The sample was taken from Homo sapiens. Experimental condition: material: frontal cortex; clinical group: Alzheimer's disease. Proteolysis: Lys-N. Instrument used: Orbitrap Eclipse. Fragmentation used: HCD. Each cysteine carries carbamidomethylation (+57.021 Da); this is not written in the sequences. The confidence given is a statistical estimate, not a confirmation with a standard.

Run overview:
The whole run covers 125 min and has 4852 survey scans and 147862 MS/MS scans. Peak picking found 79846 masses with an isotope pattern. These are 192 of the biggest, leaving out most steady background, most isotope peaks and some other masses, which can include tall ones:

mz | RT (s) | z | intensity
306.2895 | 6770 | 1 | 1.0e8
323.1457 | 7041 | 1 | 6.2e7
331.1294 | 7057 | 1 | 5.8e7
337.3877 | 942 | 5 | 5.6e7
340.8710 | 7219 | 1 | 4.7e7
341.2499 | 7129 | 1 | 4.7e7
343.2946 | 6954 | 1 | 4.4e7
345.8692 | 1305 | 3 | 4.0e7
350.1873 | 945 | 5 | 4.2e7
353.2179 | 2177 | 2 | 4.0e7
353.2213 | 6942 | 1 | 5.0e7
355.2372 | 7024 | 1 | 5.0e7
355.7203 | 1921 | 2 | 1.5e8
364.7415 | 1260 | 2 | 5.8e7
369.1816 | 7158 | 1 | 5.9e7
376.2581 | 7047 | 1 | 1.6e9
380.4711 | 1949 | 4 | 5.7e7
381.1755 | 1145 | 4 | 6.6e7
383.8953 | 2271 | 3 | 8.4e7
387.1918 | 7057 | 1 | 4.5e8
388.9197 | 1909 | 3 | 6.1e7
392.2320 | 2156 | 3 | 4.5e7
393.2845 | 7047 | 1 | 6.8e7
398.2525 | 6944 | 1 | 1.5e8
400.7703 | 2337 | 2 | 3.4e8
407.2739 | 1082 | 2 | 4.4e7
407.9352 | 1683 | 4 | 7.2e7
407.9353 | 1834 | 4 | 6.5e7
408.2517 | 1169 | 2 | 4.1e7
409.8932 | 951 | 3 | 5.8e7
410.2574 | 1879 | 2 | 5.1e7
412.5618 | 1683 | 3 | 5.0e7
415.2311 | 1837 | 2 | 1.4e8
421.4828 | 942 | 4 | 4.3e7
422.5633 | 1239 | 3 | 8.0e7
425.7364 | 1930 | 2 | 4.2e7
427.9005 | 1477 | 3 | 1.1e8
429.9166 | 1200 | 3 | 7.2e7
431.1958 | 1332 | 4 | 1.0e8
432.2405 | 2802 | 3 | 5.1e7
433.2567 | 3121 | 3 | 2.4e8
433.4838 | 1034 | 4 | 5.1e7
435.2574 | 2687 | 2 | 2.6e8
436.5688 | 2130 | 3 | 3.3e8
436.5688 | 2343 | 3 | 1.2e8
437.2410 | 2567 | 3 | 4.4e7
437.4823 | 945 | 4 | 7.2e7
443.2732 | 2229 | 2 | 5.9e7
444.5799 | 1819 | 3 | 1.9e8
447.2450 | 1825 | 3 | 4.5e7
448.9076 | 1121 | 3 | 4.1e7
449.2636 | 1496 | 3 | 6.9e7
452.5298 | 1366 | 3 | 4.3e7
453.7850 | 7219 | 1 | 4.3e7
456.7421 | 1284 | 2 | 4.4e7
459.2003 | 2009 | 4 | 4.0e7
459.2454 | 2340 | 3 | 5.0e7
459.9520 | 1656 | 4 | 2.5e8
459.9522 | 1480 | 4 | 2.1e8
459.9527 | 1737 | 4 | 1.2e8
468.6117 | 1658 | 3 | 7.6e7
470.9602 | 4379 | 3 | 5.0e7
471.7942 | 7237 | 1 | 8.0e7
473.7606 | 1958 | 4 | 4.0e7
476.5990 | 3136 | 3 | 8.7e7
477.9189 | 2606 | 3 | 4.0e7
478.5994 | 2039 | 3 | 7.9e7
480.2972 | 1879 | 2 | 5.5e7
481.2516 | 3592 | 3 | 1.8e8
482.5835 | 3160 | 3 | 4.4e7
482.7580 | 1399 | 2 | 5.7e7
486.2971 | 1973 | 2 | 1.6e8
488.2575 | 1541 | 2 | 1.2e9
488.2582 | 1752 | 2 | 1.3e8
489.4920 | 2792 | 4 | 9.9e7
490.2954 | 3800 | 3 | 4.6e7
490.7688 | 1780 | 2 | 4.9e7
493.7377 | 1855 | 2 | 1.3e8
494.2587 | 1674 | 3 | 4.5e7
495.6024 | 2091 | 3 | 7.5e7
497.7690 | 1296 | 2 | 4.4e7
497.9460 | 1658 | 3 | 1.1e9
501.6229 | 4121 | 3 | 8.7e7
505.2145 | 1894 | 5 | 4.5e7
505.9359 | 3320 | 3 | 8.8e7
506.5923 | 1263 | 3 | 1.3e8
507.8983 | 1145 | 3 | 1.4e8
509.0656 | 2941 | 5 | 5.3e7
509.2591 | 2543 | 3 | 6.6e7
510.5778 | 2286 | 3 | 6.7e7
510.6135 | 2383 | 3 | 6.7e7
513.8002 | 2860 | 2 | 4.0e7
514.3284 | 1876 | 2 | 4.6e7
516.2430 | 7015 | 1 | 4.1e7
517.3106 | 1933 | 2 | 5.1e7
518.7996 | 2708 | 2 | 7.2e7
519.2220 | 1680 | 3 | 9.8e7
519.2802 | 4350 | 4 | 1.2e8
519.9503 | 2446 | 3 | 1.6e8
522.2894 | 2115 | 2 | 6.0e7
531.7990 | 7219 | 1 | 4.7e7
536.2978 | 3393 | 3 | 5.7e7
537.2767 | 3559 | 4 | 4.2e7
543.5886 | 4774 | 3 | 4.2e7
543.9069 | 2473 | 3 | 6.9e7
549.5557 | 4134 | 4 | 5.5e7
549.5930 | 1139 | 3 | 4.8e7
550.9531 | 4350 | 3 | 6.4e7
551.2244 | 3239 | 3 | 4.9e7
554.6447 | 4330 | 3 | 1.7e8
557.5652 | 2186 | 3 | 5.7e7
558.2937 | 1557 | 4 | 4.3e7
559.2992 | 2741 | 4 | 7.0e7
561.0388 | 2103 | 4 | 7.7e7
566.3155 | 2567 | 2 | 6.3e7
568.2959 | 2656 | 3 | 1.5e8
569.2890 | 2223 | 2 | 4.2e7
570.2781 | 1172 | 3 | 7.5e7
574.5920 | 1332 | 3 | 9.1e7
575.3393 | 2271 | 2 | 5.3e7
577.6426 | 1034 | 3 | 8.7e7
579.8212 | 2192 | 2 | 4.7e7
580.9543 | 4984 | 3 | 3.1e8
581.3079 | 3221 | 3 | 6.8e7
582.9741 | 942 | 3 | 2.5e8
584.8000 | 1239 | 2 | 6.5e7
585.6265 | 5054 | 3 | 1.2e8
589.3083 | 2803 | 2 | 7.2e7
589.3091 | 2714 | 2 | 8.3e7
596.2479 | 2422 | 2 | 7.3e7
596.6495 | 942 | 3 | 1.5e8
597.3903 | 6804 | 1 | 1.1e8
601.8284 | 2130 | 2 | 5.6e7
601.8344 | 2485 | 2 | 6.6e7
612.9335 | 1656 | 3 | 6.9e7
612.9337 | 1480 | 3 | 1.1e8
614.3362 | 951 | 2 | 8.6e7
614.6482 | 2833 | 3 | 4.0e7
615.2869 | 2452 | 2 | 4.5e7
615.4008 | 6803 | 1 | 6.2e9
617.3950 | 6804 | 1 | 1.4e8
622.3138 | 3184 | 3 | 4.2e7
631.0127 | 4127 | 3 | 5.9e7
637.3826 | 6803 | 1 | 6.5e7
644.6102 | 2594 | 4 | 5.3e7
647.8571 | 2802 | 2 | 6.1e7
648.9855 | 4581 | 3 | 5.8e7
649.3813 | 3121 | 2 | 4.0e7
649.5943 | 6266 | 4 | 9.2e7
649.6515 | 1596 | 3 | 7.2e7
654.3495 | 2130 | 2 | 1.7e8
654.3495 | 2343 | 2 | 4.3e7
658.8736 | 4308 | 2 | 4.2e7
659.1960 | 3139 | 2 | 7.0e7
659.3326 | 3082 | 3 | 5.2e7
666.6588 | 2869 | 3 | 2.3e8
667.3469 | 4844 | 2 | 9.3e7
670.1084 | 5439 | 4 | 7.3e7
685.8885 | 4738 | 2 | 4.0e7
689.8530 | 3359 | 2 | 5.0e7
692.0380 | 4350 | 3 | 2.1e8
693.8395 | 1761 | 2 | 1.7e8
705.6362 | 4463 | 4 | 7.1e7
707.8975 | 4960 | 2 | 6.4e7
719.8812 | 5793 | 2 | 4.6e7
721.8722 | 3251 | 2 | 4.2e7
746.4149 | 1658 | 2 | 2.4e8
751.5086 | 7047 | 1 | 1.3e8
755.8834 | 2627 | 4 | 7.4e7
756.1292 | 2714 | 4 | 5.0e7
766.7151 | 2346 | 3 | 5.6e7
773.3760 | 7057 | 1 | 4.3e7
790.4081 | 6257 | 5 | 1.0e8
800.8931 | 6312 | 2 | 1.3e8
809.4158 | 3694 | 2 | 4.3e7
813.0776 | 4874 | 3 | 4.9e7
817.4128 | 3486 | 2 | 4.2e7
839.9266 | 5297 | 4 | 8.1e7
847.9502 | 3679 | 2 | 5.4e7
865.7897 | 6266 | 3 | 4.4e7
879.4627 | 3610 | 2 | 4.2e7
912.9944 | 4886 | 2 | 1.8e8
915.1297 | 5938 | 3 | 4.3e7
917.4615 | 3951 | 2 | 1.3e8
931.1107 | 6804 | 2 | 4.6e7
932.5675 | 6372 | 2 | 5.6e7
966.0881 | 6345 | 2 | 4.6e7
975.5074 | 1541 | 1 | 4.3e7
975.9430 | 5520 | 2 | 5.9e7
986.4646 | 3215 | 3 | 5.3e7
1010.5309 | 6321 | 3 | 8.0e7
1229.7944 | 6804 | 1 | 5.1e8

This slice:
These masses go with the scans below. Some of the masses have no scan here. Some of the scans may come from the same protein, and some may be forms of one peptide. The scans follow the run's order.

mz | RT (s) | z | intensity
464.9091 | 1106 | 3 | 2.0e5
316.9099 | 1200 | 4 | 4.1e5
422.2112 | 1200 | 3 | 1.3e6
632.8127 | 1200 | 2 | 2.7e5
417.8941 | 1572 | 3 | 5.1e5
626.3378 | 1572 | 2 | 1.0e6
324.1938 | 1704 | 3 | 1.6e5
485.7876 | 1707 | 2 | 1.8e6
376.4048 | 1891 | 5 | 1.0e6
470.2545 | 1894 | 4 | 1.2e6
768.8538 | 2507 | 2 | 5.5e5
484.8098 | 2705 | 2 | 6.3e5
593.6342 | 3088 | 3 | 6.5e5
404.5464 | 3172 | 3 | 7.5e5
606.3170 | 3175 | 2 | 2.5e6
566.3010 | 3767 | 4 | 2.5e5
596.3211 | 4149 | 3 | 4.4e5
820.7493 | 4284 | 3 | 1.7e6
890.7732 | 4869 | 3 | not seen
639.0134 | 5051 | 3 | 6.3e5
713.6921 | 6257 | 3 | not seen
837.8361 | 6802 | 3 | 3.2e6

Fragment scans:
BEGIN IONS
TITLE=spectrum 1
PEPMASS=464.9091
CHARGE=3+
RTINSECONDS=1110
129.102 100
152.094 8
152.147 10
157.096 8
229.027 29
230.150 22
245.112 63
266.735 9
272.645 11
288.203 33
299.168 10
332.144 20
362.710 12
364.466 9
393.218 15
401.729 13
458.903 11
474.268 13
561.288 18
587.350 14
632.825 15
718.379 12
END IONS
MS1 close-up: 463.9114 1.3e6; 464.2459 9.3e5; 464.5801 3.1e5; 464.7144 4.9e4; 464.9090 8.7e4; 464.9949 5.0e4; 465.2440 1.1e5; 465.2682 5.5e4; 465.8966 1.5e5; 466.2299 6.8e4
Leading candidate: KKCDHHIADLR (confidence 0.99)
Protein: Growth arrest-specific protein 7 (GAS7, O60861)
Fragment ions: {"129.10": "b2^2", "288.20": "y2", "362.71": "y6^2", "458.90": "precursor-H2O^3", "474.27": "y4", "587.35": "y5", "632.83": "y10^2"}

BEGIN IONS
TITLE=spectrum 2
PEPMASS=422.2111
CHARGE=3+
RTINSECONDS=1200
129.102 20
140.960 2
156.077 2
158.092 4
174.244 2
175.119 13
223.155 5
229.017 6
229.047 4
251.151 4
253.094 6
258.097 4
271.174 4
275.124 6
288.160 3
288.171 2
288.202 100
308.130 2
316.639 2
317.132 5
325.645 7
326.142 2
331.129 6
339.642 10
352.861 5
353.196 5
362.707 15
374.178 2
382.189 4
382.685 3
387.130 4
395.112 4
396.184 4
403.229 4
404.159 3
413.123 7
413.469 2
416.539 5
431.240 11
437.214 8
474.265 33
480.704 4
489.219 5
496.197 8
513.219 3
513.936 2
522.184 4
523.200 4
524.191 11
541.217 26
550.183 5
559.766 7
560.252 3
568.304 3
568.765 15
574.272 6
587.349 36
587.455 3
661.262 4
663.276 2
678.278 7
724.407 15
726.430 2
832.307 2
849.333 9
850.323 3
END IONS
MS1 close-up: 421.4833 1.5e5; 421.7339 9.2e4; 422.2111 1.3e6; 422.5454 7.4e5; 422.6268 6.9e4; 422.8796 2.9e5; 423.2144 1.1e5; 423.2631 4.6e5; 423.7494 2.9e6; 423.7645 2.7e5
Against scan 1, this peptide measures about 128.09 Da lighter. The peaks in common include that scan's y2, y4, y5 and y6^2. Shifted by that mass, divided by the ion's charge: that scan's y10^2 to 568.77 (y9^2 here).
Leading candidate: KCDHHIADLR (confidence 0.99)
Protein: Growth arrest-specific protein 7 (GAS7, O60861)
Fragment ions: {"158.09": "y1-NH3", "175.12": "y1", "223.16": "internal-HI-CO", "251.15": "internal-HI", "253.09": "internal-DH", "271.17": "y2-NH3", "275.12": "internal-HH", "288.20": "y2", "331.13": "b5-NH3^2", "339.64": "b5^2", "362.71": "y6^2", "387.13": "b3-NH3", "396.18": "b6^2", "403.23": "y3", "404.16": "b3", "413.12": "internal-CDH", "416.54": "precursor-NH3^3", "431.24": "y7^2", "437.21": "internal-HIAD", "474.27": "y4", "480.70": "b8-NH3^2", "489.22": "b8^2", "513.22": "a4", "524.19": "b4-NH3", "541.22": "b4", "550.18": "internal-CDHH", "559.77": "y9-H2O^2", "560.25": "y9-NH3^2", "568.77": "y9^2", "587.35": "y5", "678.28": "b5", "724.41": "y6"}

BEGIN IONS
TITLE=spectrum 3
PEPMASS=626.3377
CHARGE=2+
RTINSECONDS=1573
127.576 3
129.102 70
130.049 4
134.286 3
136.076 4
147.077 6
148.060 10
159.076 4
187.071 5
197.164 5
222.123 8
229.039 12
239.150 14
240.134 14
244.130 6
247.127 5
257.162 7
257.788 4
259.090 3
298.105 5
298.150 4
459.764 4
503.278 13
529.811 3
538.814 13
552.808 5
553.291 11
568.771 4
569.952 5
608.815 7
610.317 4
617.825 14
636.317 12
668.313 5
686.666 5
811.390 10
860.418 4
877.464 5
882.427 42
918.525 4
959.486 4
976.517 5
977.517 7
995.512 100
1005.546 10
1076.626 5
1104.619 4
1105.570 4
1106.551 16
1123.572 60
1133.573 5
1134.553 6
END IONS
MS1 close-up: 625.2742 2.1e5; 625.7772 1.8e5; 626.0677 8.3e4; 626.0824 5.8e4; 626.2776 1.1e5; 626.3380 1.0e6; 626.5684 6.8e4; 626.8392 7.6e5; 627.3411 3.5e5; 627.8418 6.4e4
Leading candidate: KQLASRYASVE (confidence 0.99)
Protein: Growth arrest-specific protein 7 (GAS7, O60861)
Fragment ions: {"130.05": "y1-H2O", "136.08": "Y immonium", "148.06": "y1", "159.08": "internal-AS", "239.15": "b2-H2O", "240.13": "b2-NH3", "247.13": "y2", "257.16": "b2", "459.76": "b8^2", "503.28": "b9^2", "552.81": "b10^2", "553.29": "y10-H2O^2", "617.83": "precursor-NH3^2", "811.39": "y7", "882.43": "y8", "918.53": "b8", "977.52": "y9-H2O", "995.51": "y9", "1005.55": "b9", "1076.63": "a10", "1104.62": "b10", "1105.57": "y10-H2O", "1106.55": "y10-NH3", "1123.57": "y10"}

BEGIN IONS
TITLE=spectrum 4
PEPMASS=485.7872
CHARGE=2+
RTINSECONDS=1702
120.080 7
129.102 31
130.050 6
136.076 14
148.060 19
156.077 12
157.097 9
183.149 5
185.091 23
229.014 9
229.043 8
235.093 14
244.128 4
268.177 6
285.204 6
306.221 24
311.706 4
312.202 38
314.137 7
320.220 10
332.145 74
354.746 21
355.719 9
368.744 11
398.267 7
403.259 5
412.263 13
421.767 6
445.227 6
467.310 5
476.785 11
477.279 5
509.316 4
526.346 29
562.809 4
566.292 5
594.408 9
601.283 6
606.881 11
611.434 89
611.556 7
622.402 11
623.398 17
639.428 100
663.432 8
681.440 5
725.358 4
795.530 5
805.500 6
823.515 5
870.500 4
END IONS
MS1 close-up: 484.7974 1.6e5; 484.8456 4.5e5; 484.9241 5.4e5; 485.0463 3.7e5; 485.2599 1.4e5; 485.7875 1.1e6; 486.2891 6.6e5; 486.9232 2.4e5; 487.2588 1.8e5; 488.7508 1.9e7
Leading candidate: KRIQLPSE (confidence 0.99)
Protein: Gamma-aminobutyric acid receptor-associated protein-like 2 (GABARAPL2, P60520)
Fragment ions: {"130.05": "y1-H2O", "148.06": "y1", "157.10": "internal-PS-CO", "185.09": "internal-PS", "235.09": "y2", "268.18": "b2-NH3", "285.20": "b2", "311.71": "b5-NH3^2", "314.14": "y3-H2O", "320.22": "b5^2", "332.15": "y3", "368.74": "b6^2", "403.26": "b7-H2O^2", "412.26": "b7^2", "445.23": "y4", "476.79": "precursor-H2O^2", "477.28": "precursor-NH3^2", "509.32": "b4-NH3", "526.35": "b4", "611.43": "a5", "622.40": "b5-NH3", "639.43": "b5", "805.50": "b7-H2O", "823.52": "b7"}

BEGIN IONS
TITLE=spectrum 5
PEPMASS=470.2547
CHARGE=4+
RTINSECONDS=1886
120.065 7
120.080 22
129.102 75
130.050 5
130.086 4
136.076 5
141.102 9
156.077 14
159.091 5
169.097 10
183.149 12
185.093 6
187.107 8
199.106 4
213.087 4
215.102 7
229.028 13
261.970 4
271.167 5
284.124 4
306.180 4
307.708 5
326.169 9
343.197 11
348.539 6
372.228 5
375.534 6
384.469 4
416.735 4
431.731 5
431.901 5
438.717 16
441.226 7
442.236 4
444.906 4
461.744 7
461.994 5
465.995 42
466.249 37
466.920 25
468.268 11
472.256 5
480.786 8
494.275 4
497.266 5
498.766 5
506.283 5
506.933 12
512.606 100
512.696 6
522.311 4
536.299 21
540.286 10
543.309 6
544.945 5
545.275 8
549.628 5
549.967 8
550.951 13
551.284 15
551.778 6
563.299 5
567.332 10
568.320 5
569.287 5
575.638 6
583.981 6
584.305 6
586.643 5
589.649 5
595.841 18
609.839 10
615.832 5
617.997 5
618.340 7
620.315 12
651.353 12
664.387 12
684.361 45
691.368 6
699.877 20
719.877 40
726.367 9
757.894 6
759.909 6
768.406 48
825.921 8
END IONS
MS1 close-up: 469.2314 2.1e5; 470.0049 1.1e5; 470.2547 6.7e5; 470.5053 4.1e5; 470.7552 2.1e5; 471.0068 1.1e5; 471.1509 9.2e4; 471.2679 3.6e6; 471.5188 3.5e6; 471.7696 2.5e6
Leading candidate: KVDPAKDRELWVREH (confidence 0.99)
Protein: Growth arrest-specific protein 7 (GAS7, O60861)
Fragment ions: {"156.08": "y1", "159.09": "W immonium", "284.12": "internal-DPA", "326.17": "b3-NH3", "343.20": "b3", "375.53": "y8^3", "441.23": "y3", "466.00": "precursor-NH3^4", "466.25": "precursor-NH3^4+i", "512.61": "y12^3", "540.29": "y4", "550.95": "y13^3", "551.28": "y13^3+i", "568.32": "internal-PAKDR", "620.32": "y9^2", "684.36": "y10^2", "719.88": "y11^2", "726.37": "y5", "768.41": "y12^2", "825.92": "y13^2"}

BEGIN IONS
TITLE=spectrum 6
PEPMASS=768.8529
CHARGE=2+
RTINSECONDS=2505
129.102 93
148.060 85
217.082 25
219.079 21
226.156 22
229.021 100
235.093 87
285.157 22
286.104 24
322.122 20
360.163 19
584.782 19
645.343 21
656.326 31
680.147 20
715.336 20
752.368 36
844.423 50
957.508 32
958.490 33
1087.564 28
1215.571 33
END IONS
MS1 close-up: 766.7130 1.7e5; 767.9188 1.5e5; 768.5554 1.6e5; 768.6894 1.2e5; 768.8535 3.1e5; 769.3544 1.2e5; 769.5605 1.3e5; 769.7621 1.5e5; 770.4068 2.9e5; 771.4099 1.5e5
Leading candidate: KESTNLGNLEESSE (confidence 0.90)
Protein: Rab proteins geranylgeranyltransferase component A 1 (CHM, P24386)
Fragment ions: {"148.06": "y1", "217.08": "y2-H2O", "235.09": "y2", "285.16": "internal-NLG", "322.12": "y3", "656.33": "b6-NH3", "844.42": "b8", "957.51": "b9", "1215.57": "b11"}

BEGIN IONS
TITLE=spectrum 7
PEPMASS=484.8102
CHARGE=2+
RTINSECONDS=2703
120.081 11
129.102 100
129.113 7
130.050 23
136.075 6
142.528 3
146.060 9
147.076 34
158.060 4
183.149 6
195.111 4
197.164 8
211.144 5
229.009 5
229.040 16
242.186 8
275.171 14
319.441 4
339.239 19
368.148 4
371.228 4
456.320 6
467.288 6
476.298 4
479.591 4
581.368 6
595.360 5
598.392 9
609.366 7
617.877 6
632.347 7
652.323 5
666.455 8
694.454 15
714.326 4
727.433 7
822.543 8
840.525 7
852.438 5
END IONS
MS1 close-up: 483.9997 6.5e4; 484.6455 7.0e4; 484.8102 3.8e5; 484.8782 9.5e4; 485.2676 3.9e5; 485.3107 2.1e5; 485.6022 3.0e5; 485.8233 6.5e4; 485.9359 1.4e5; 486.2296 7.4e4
Leading candidate: KLELPLKQ (confidence 0.99)
Protein: Cullin-5 (CUL5, Q93034)
Fragment ions: {"130.05": "y1-NH3", "147.08": "y1", "242.19": "b2", "275.17": "y2", "339.24": "internal-PLK", "371.23": "b3", "467.29": "b4-NH3", "476.30": "precursor-NH3^2", "581.37": "b5", "598.39": "y5", "666.46": "a6", "694.45": "b6", "727.43": "y6", "822.54": "b7", "840.53": "y7"}

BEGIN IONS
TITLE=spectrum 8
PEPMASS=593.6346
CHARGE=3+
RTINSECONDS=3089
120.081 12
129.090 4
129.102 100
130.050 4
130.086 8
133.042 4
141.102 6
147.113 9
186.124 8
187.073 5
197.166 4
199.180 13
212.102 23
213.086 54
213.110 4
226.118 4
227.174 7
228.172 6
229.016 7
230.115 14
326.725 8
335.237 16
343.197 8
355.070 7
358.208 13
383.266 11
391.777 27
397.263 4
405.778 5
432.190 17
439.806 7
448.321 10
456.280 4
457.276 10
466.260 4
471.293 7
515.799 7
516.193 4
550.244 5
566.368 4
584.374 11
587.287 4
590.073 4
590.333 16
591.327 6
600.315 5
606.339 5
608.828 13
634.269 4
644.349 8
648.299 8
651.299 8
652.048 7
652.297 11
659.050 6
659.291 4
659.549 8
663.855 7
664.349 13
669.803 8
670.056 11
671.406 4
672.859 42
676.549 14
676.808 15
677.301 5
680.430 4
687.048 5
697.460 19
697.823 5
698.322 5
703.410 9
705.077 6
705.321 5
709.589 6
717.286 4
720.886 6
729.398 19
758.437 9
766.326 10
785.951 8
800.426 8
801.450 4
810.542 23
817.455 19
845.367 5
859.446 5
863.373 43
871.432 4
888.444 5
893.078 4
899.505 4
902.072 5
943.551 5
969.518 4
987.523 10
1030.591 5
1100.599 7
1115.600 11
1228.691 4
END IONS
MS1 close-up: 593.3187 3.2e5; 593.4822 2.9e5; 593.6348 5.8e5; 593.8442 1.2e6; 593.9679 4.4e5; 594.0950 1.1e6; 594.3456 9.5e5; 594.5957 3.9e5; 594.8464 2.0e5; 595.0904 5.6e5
Leading candidate: KFSGAVLNVPDTSDNSK (confidence 0.99)
Protein: Serine/threonine-protein kinase MRCK beta (CDC42BPB, Q9Y5S2)
Fragment ions: {"120.08": "F immonium", "129.10": "y1-H2O", "130.09": "y1-NH3", "147.11": "y1", "432.19": "y8^2", "550.24": "y5", "590.33": "b6", "634.27": "y6-NH3", "651.30": "y6", "703.41": "b7", "766.33": "y7", "800.43": "b8-NH3", "817.46": "b8", "845.37": "y8-H2O", "863.37": "y8", "899.51": "b9-NH3"}

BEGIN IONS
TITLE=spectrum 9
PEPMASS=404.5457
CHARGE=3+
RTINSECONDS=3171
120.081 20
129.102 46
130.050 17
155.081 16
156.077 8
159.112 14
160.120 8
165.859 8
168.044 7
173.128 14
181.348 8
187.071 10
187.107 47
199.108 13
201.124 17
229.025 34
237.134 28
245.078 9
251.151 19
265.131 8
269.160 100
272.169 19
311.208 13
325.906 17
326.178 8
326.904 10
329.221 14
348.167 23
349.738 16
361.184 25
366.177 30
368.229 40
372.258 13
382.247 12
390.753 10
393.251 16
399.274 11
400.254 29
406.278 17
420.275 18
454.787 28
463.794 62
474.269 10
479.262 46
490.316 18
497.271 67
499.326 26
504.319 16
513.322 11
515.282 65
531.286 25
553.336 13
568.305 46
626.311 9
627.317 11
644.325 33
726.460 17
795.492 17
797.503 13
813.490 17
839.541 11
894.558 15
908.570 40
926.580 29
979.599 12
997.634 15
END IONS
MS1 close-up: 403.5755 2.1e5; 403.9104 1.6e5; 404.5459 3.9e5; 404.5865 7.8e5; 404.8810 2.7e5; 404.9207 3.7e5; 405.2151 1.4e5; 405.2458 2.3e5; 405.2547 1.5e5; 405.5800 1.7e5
Leading candidate: KSLADEAEVHL (confidence 0.99)
Protein: Growth arrest-specific protein 7 (GAS7, O60861)
Fragment ions: {"199.11": "b2-NH3", "251.15": "y2-H2O", "269.16": "y2", "311.21": "b3-H2O", "329.22": "b3", "348.17": "internal-EVH-H2O", "366.18": "internal-EVH", "368.23": "y3", "372.26": "a4", "382.25": "b4-H2O", "400.25": "b4", "479.26": "y4-H2O", "497.27": "y4", "515.28": "b5", "568.31": "y5", "626.31": "b6-H2O", "644.33": "b6"}

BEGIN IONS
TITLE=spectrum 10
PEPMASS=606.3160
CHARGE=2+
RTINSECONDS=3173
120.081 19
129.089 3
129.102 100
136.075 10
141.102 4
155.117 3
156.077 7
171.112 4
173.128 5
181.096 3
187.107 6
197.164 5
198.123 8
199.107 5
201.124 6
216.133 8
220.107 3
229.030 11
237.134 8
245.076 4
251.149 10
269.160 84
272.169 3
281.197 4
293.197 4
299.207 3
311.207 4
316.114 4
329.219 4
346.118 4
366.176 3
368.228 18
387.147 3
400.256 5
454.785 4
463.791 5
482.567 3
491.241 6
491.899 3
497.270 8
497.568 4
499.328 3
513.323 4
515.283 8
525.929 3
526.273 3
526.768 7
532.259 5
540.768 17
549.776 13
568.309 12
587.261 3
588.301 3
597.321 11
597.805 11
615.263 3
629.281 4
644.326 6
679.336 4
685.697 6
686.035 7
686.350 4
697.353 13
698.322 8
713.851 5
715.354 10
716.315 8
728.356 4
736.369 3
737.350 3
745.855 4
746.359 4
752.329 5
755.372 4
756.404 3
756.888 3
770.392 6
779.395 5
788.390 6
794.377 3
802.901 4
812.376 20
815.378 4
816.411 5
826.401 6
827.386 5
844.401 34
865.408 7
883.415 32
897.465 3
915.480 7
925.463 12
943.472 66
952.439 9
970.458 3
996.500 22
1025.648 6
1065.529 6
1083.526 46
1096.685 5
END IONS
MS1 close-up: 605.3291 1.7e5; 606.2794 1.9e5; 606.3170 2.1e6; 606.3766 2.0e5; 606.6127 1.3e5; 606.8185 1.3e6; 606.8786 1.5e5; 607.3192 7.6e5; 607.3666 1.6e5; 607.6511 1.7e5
Same neutral mass as scan 9, at another charge and at about the same time. Recurring here: scan 9's b3, b4, b5, b6, y2, y3, y4 and y5.
Leading candidate: KSLADEAEVHL (confidence 0.99)
Protein: Growth arrest-specific protein 7 (GAS7, O60861)
Fragment ions: {"173.13": "internal-SL-CO", "198.12": "b2-H2O", "199.11": "b2-NH3", "201.12": "internal-SL", "216.13": "b2", "237.13": "internal-VH", "245.08": "internal-DE", "251.15": "y2-H2O", "269.16": "y2", "311.21": "b3-H2O", "316.11": "internal-ADE", "329.22": "b3", "366.18": "internal-EVH", "368.23": "y3", "387.15": "internal-ADEA", "400.26": "b4", "497.27": "y4", "515.28": "b5", "532.26": "b10-NH3^2", "540.77": "b10^2", "568.31": "y5", "597.81": "precursor-NH3^2", "644.33": "b6", "679.34": "y6-H2O", "697.35": "y6", "715.35": "b7", "794.38": "y7-H2O", "812.38": "y7", "816.41": "a8", "826.40": "b8-H2O", "827.39": "b8-NH3", "844.40": "b8", "865.41": "y8-H2O", "883.42": "y8", "915.48": "a9", "925.46": "b9-H2O", "943.47": "b9", "996.50": "y9", "1065.53": "y10-H2O", "1083.53": "y10"}

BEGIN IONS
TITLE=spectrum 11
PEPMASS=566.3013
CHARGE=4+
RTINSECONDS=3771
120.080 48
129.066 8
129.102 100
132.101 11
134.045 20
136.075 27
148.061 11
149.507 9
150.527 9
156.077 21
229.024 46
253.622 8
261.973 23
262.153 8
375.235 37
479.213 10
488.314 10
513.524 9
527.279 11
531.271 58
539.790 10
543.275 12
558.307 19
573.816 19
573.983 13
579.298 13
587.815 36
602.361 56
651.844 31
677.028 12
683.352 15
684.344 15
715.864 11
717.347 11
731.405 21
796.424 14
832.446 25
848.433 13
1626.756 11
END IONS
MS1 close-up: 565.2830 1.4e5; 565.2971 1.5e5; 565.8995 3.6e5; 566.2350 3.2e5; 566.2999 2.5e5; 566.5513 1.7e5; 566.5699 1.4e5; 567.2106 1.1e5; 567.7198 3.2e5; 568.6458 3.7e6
Leading candidate: KALDDSRFQIQQTENIIRS (confidence 0.99)
Protein: Nesprin-1 (SYNE1, Q8NF91)
Fragment ions: {"120.08": "F immonium", "262.15": "y2", "375.24": "y3", "488.31": "y4", "531.27": "b9^2", "543.28": "b5", "573.98": "y14^3", "579.30": "b10-NH3^2", "587.82": "b10^2", "602.36": "y5", "651.84": "b11^2", "715.86": "b12^2", "731.41": "y6", "832.45": "y7"}

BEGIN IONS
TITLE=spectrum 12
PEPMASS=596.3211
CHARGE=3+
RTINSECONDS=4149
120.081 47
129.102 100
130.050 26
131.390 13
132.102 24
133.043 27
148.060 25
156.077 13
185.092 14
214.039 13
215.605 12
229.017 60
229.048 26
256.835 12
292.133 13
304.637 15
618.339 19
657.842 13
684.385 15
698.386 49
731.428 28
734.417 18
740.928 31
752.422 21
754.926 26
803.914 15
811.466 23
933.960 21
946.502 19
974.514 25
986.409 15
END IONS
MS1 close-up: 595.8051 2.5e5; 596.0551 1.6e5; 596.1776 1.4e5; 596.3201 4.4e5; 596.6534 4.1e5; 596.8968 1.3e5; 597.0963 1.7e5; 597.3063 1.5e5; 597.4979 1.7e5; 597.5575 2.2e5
Leading candidate: KNVQLTENEIRGLCL (confidence 0.90)
Protein: Serine/threonine-protein phosphatase PP1-alpha catalytic subunit (PPP1CA, P62136)
Fragment ions: {"132.10": "y1", "133.04": "C(cam) immonium", "292.13": "y2", "618.34": "y5", "731.43": "y6", "974.51": "y8"}

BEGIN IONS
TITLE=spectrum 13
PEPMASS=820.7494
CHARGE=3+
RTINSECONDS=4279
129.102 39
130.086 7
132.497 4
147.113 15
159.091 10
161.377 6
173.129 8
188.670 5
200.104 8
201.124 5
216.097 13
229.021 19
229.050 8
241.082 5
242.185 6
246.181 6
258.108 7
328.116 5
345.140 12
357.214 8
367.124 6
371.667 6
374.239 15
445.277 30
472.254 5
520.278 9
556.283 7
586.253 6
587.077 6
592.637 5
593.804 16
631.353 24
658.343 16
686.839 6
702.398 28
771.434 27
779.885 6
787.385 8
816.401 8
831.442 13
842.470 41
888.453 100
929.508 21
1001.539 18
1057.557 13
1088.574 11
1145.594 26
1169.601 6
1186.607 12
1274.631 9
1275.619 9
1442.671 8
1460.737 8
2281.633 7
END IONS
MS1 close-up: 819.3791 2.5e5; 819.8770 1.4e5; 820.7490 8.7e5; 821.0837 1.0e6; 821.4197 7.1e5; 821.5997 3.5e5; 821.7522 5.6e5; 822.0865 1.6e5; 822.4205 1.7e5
Leading candidate: KLSQNSLASQEEGSLGEAWAQVK (confidence 0.99)
Protein: Growth arrest-specific protein 7 (GAS7, O60861)
Fragment ions: {"129.10": "y1-H2O", "130.09": "y1-NH3", "147.11": "y1", "159.09": "W immonium", "173.13": "internal-LS-CO", "200.10": "internal-AQ", "201.12": "internal-LS", "216.10": "internal-SQ", "242.19": "b2", "246.18": "y2", "258.11": "internal-QE", "345.14": "internal-SQE", "357.21": "y3-NH3", "374.24": "y3", "445.28": "y4", "520.28": "b10-H2O^2", "593.80": "b11^2", "631.35": "y5", "658.34": "b6", "686.84": "b13^2", "702.40": "y6", "771.43": "b7", "831.44": "y7", "842.47": "b8", "888.45": "y8", "929.51": "b9", "1001.54": "y9", "1057.56": "b10", "1088.57": "y10", "1145.59": "y11", "1186.61": "b11", "1274.63": "y12", "1442.67": "b14-NH3"}

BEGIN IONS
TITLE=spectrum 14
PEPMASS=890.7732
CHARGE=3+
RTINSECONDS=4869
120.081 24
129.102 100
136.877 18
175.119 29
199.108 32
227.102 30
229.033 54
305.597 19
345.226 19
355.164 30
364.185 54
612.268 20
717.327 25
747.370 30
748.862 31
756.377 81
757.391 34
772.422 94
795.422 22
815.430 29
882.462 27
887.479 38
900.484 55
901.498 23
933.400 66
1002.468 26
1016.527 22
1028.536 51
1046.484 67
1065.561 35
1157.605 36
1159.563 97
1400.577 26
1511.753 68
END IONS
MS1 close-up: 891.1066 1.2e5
Leading candidate: KACDELTDILPEQEQQGLQEAVR (confidence 0.90)
Protein: Nesprin-1 (SYNE1, Q8NF91)
Fragment ions: {"175.12": "y1", "199.11": "internal-PE-CO", "227.10": "internal-PE", "345.23": "y3", "355.16": "internal-PEQ", "717.33": "b6", "747.37": "y13-H2O^2", "748.86": "b13-NH3^2", "756.38": "y13^2", "772.42": "y7", "882.46": "y8-H2O", "900.48": "y8", "933.40": "b8", "1028.54": "y9", "1046.48": "b9", "1157.61": "y10", "1159.56": "b10", "1511.75": "y13"}

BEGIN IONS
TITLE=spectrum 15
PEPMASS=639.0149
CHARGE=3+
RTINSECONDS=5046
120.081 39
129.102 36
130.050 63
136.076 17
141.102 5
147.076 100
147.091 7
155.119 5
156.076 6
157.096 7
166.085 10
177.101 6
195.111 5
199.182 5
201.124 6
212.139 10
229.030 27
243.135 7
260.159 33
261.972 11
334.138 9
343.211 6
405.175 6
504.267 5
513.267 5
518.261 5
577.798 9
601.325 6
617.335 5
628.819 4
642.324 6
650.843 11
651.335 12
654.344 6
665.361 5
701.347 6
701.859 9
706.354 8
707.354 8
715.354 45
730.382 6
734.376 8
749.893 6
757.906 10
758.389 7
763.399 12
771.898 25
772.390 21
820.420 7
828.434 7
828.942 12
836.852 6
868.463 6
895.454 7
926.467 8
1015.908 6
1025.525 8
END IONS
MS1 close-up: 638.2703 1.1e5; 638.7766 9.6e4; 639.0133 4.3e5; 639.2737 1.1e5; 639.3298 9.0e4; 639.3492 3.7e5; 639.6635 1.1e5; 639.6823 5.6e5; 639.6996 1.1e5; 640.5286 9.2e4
Leading candidate: KKDPQGNGTVAGFELLLQ (confidence 0.99)
Protein: Growth arrest-specific protein 7 (GAS7, O60861)
Fragment ions: {"120.08": "F immonium", "129.10": "b2^2", "130.05": "y1-NH3", "147.08": "y1", "201.12": "internal-TV", "243.14": "y2-NH3", "260.16": "y2", "334.14": "internal-GFE", "405.18": "internal-AGFE", "504.27": "b10-H2O^2", "513.27": "b10^2", "642.32": "b13-NH3^2", "650.84": "b13^2", "654.34": "b6", "706.35": "b14-H2O^2", "715.35": "b14^2", "771.90": "b15^2", "828.43": "b16^2", "828.94": "b16^2+i", "926.47": "b9", "1025.53": "b10"}

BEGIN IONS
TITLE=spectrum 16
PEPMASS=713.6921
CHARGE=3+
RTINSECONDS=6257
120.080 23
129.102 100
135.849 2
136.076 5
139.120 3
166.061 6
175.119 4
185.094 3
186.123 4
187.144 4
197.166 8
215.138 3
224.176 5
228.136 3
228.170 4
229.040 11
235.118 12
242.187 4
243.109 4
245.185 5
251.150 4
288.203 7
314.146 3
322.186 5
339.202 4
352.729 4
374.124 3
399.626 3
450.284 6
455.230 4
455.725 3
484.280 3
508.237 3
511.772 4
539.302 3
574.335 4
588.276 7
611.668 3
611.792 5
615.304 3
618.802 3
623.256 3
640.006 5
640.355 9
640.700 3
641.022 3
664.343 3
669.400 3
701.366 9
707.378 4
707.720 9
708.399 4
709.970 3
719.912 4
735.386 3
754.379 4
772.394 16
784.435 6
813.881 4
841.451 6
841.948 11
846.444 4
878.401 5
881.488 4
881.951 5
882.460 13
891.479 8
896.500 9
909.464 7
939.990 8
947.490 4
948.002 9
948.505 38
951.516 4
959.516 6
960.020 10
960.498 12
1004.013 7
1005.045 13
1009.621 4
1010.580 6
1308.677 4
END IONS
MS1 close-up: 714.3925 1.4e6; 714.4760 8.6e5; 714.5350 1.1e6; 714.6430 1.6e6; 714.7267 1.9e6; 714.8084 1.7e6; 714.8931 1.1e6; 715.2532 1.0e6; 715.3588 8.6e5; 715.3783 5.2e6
Leading candidate: unidentified

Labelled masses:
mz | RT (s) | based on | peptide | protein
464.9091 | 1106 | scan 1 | KKCDHHIADLR | GAS7
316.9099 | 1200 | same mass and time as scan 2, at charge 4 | KCDHHIADLR | GAS7
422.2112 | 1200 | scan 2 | KCDHHIADLR | GAS7
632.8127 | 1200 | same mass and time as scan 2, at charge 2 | KCDHHIADLR | GAS7
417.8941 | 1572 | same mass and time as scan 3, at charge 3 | KQLASRYASVE | GAS7
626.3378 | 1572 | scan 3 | KQLASRYASVE | GAS7
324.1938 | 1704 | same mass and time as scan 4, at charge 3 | KRIQLPSE | GABARAPL2
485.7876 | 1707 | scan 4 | KRIQLPSE | GABARAPL2
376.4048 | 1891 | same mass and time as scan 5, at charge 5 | KVDPAKDRELWVREH | GAS7
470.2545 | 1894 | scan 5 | KVDPAKDRELWVREH | GAS7
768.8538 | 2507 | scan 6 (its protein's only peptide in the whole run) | KESTNLGNLEESSE | CHM (rests on one peptide)
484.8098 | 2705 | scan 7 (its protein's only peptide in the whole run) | KLELPLKQ | CUL5 (rests on one peptide)
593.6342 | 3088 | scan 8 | KFSGAVLNVPDTSDNSK | CDC42BPB
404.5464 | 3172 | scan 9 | KSLADEAEVHL | GAS7
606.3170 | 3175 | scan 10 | KSLADEAEVHL | GAS7
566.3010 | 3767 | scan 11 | KALDDSRFQIQQTENIIRS | SYNE1
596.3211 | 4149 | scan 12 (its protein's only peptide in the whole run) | KNVQLTENEIRGLCL | PPP1CA (rests on one peptide)
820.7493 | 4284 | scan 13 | KLSQNSLASQEEGSLGEAWAQVK | GAS7
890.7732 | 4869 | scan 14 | KACDELTDILPEQEQQGLQEAVR | SYNE1
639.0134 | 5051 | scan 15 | KKDPQGNGTVAGFELLLQ | GAS7
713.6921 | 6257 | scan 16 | unlabelled | -
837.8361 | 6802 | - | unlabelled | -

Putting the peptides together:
- Scans 1, 2, 3, 5, 9, 10, 13 and 15: 7 peptides of Growth arrest-specific protein 7 (GAS7, O60861). These scans cover residues 208-225, 257-290, 316-337 and 450-464 of its 476 residues.
- Scans 11 and 14: 2 peptides of Nesprin-1 (SYNE1, Q8NF91). These scans cover residues 980-1002 and 8340-8358 of its 8797 residues.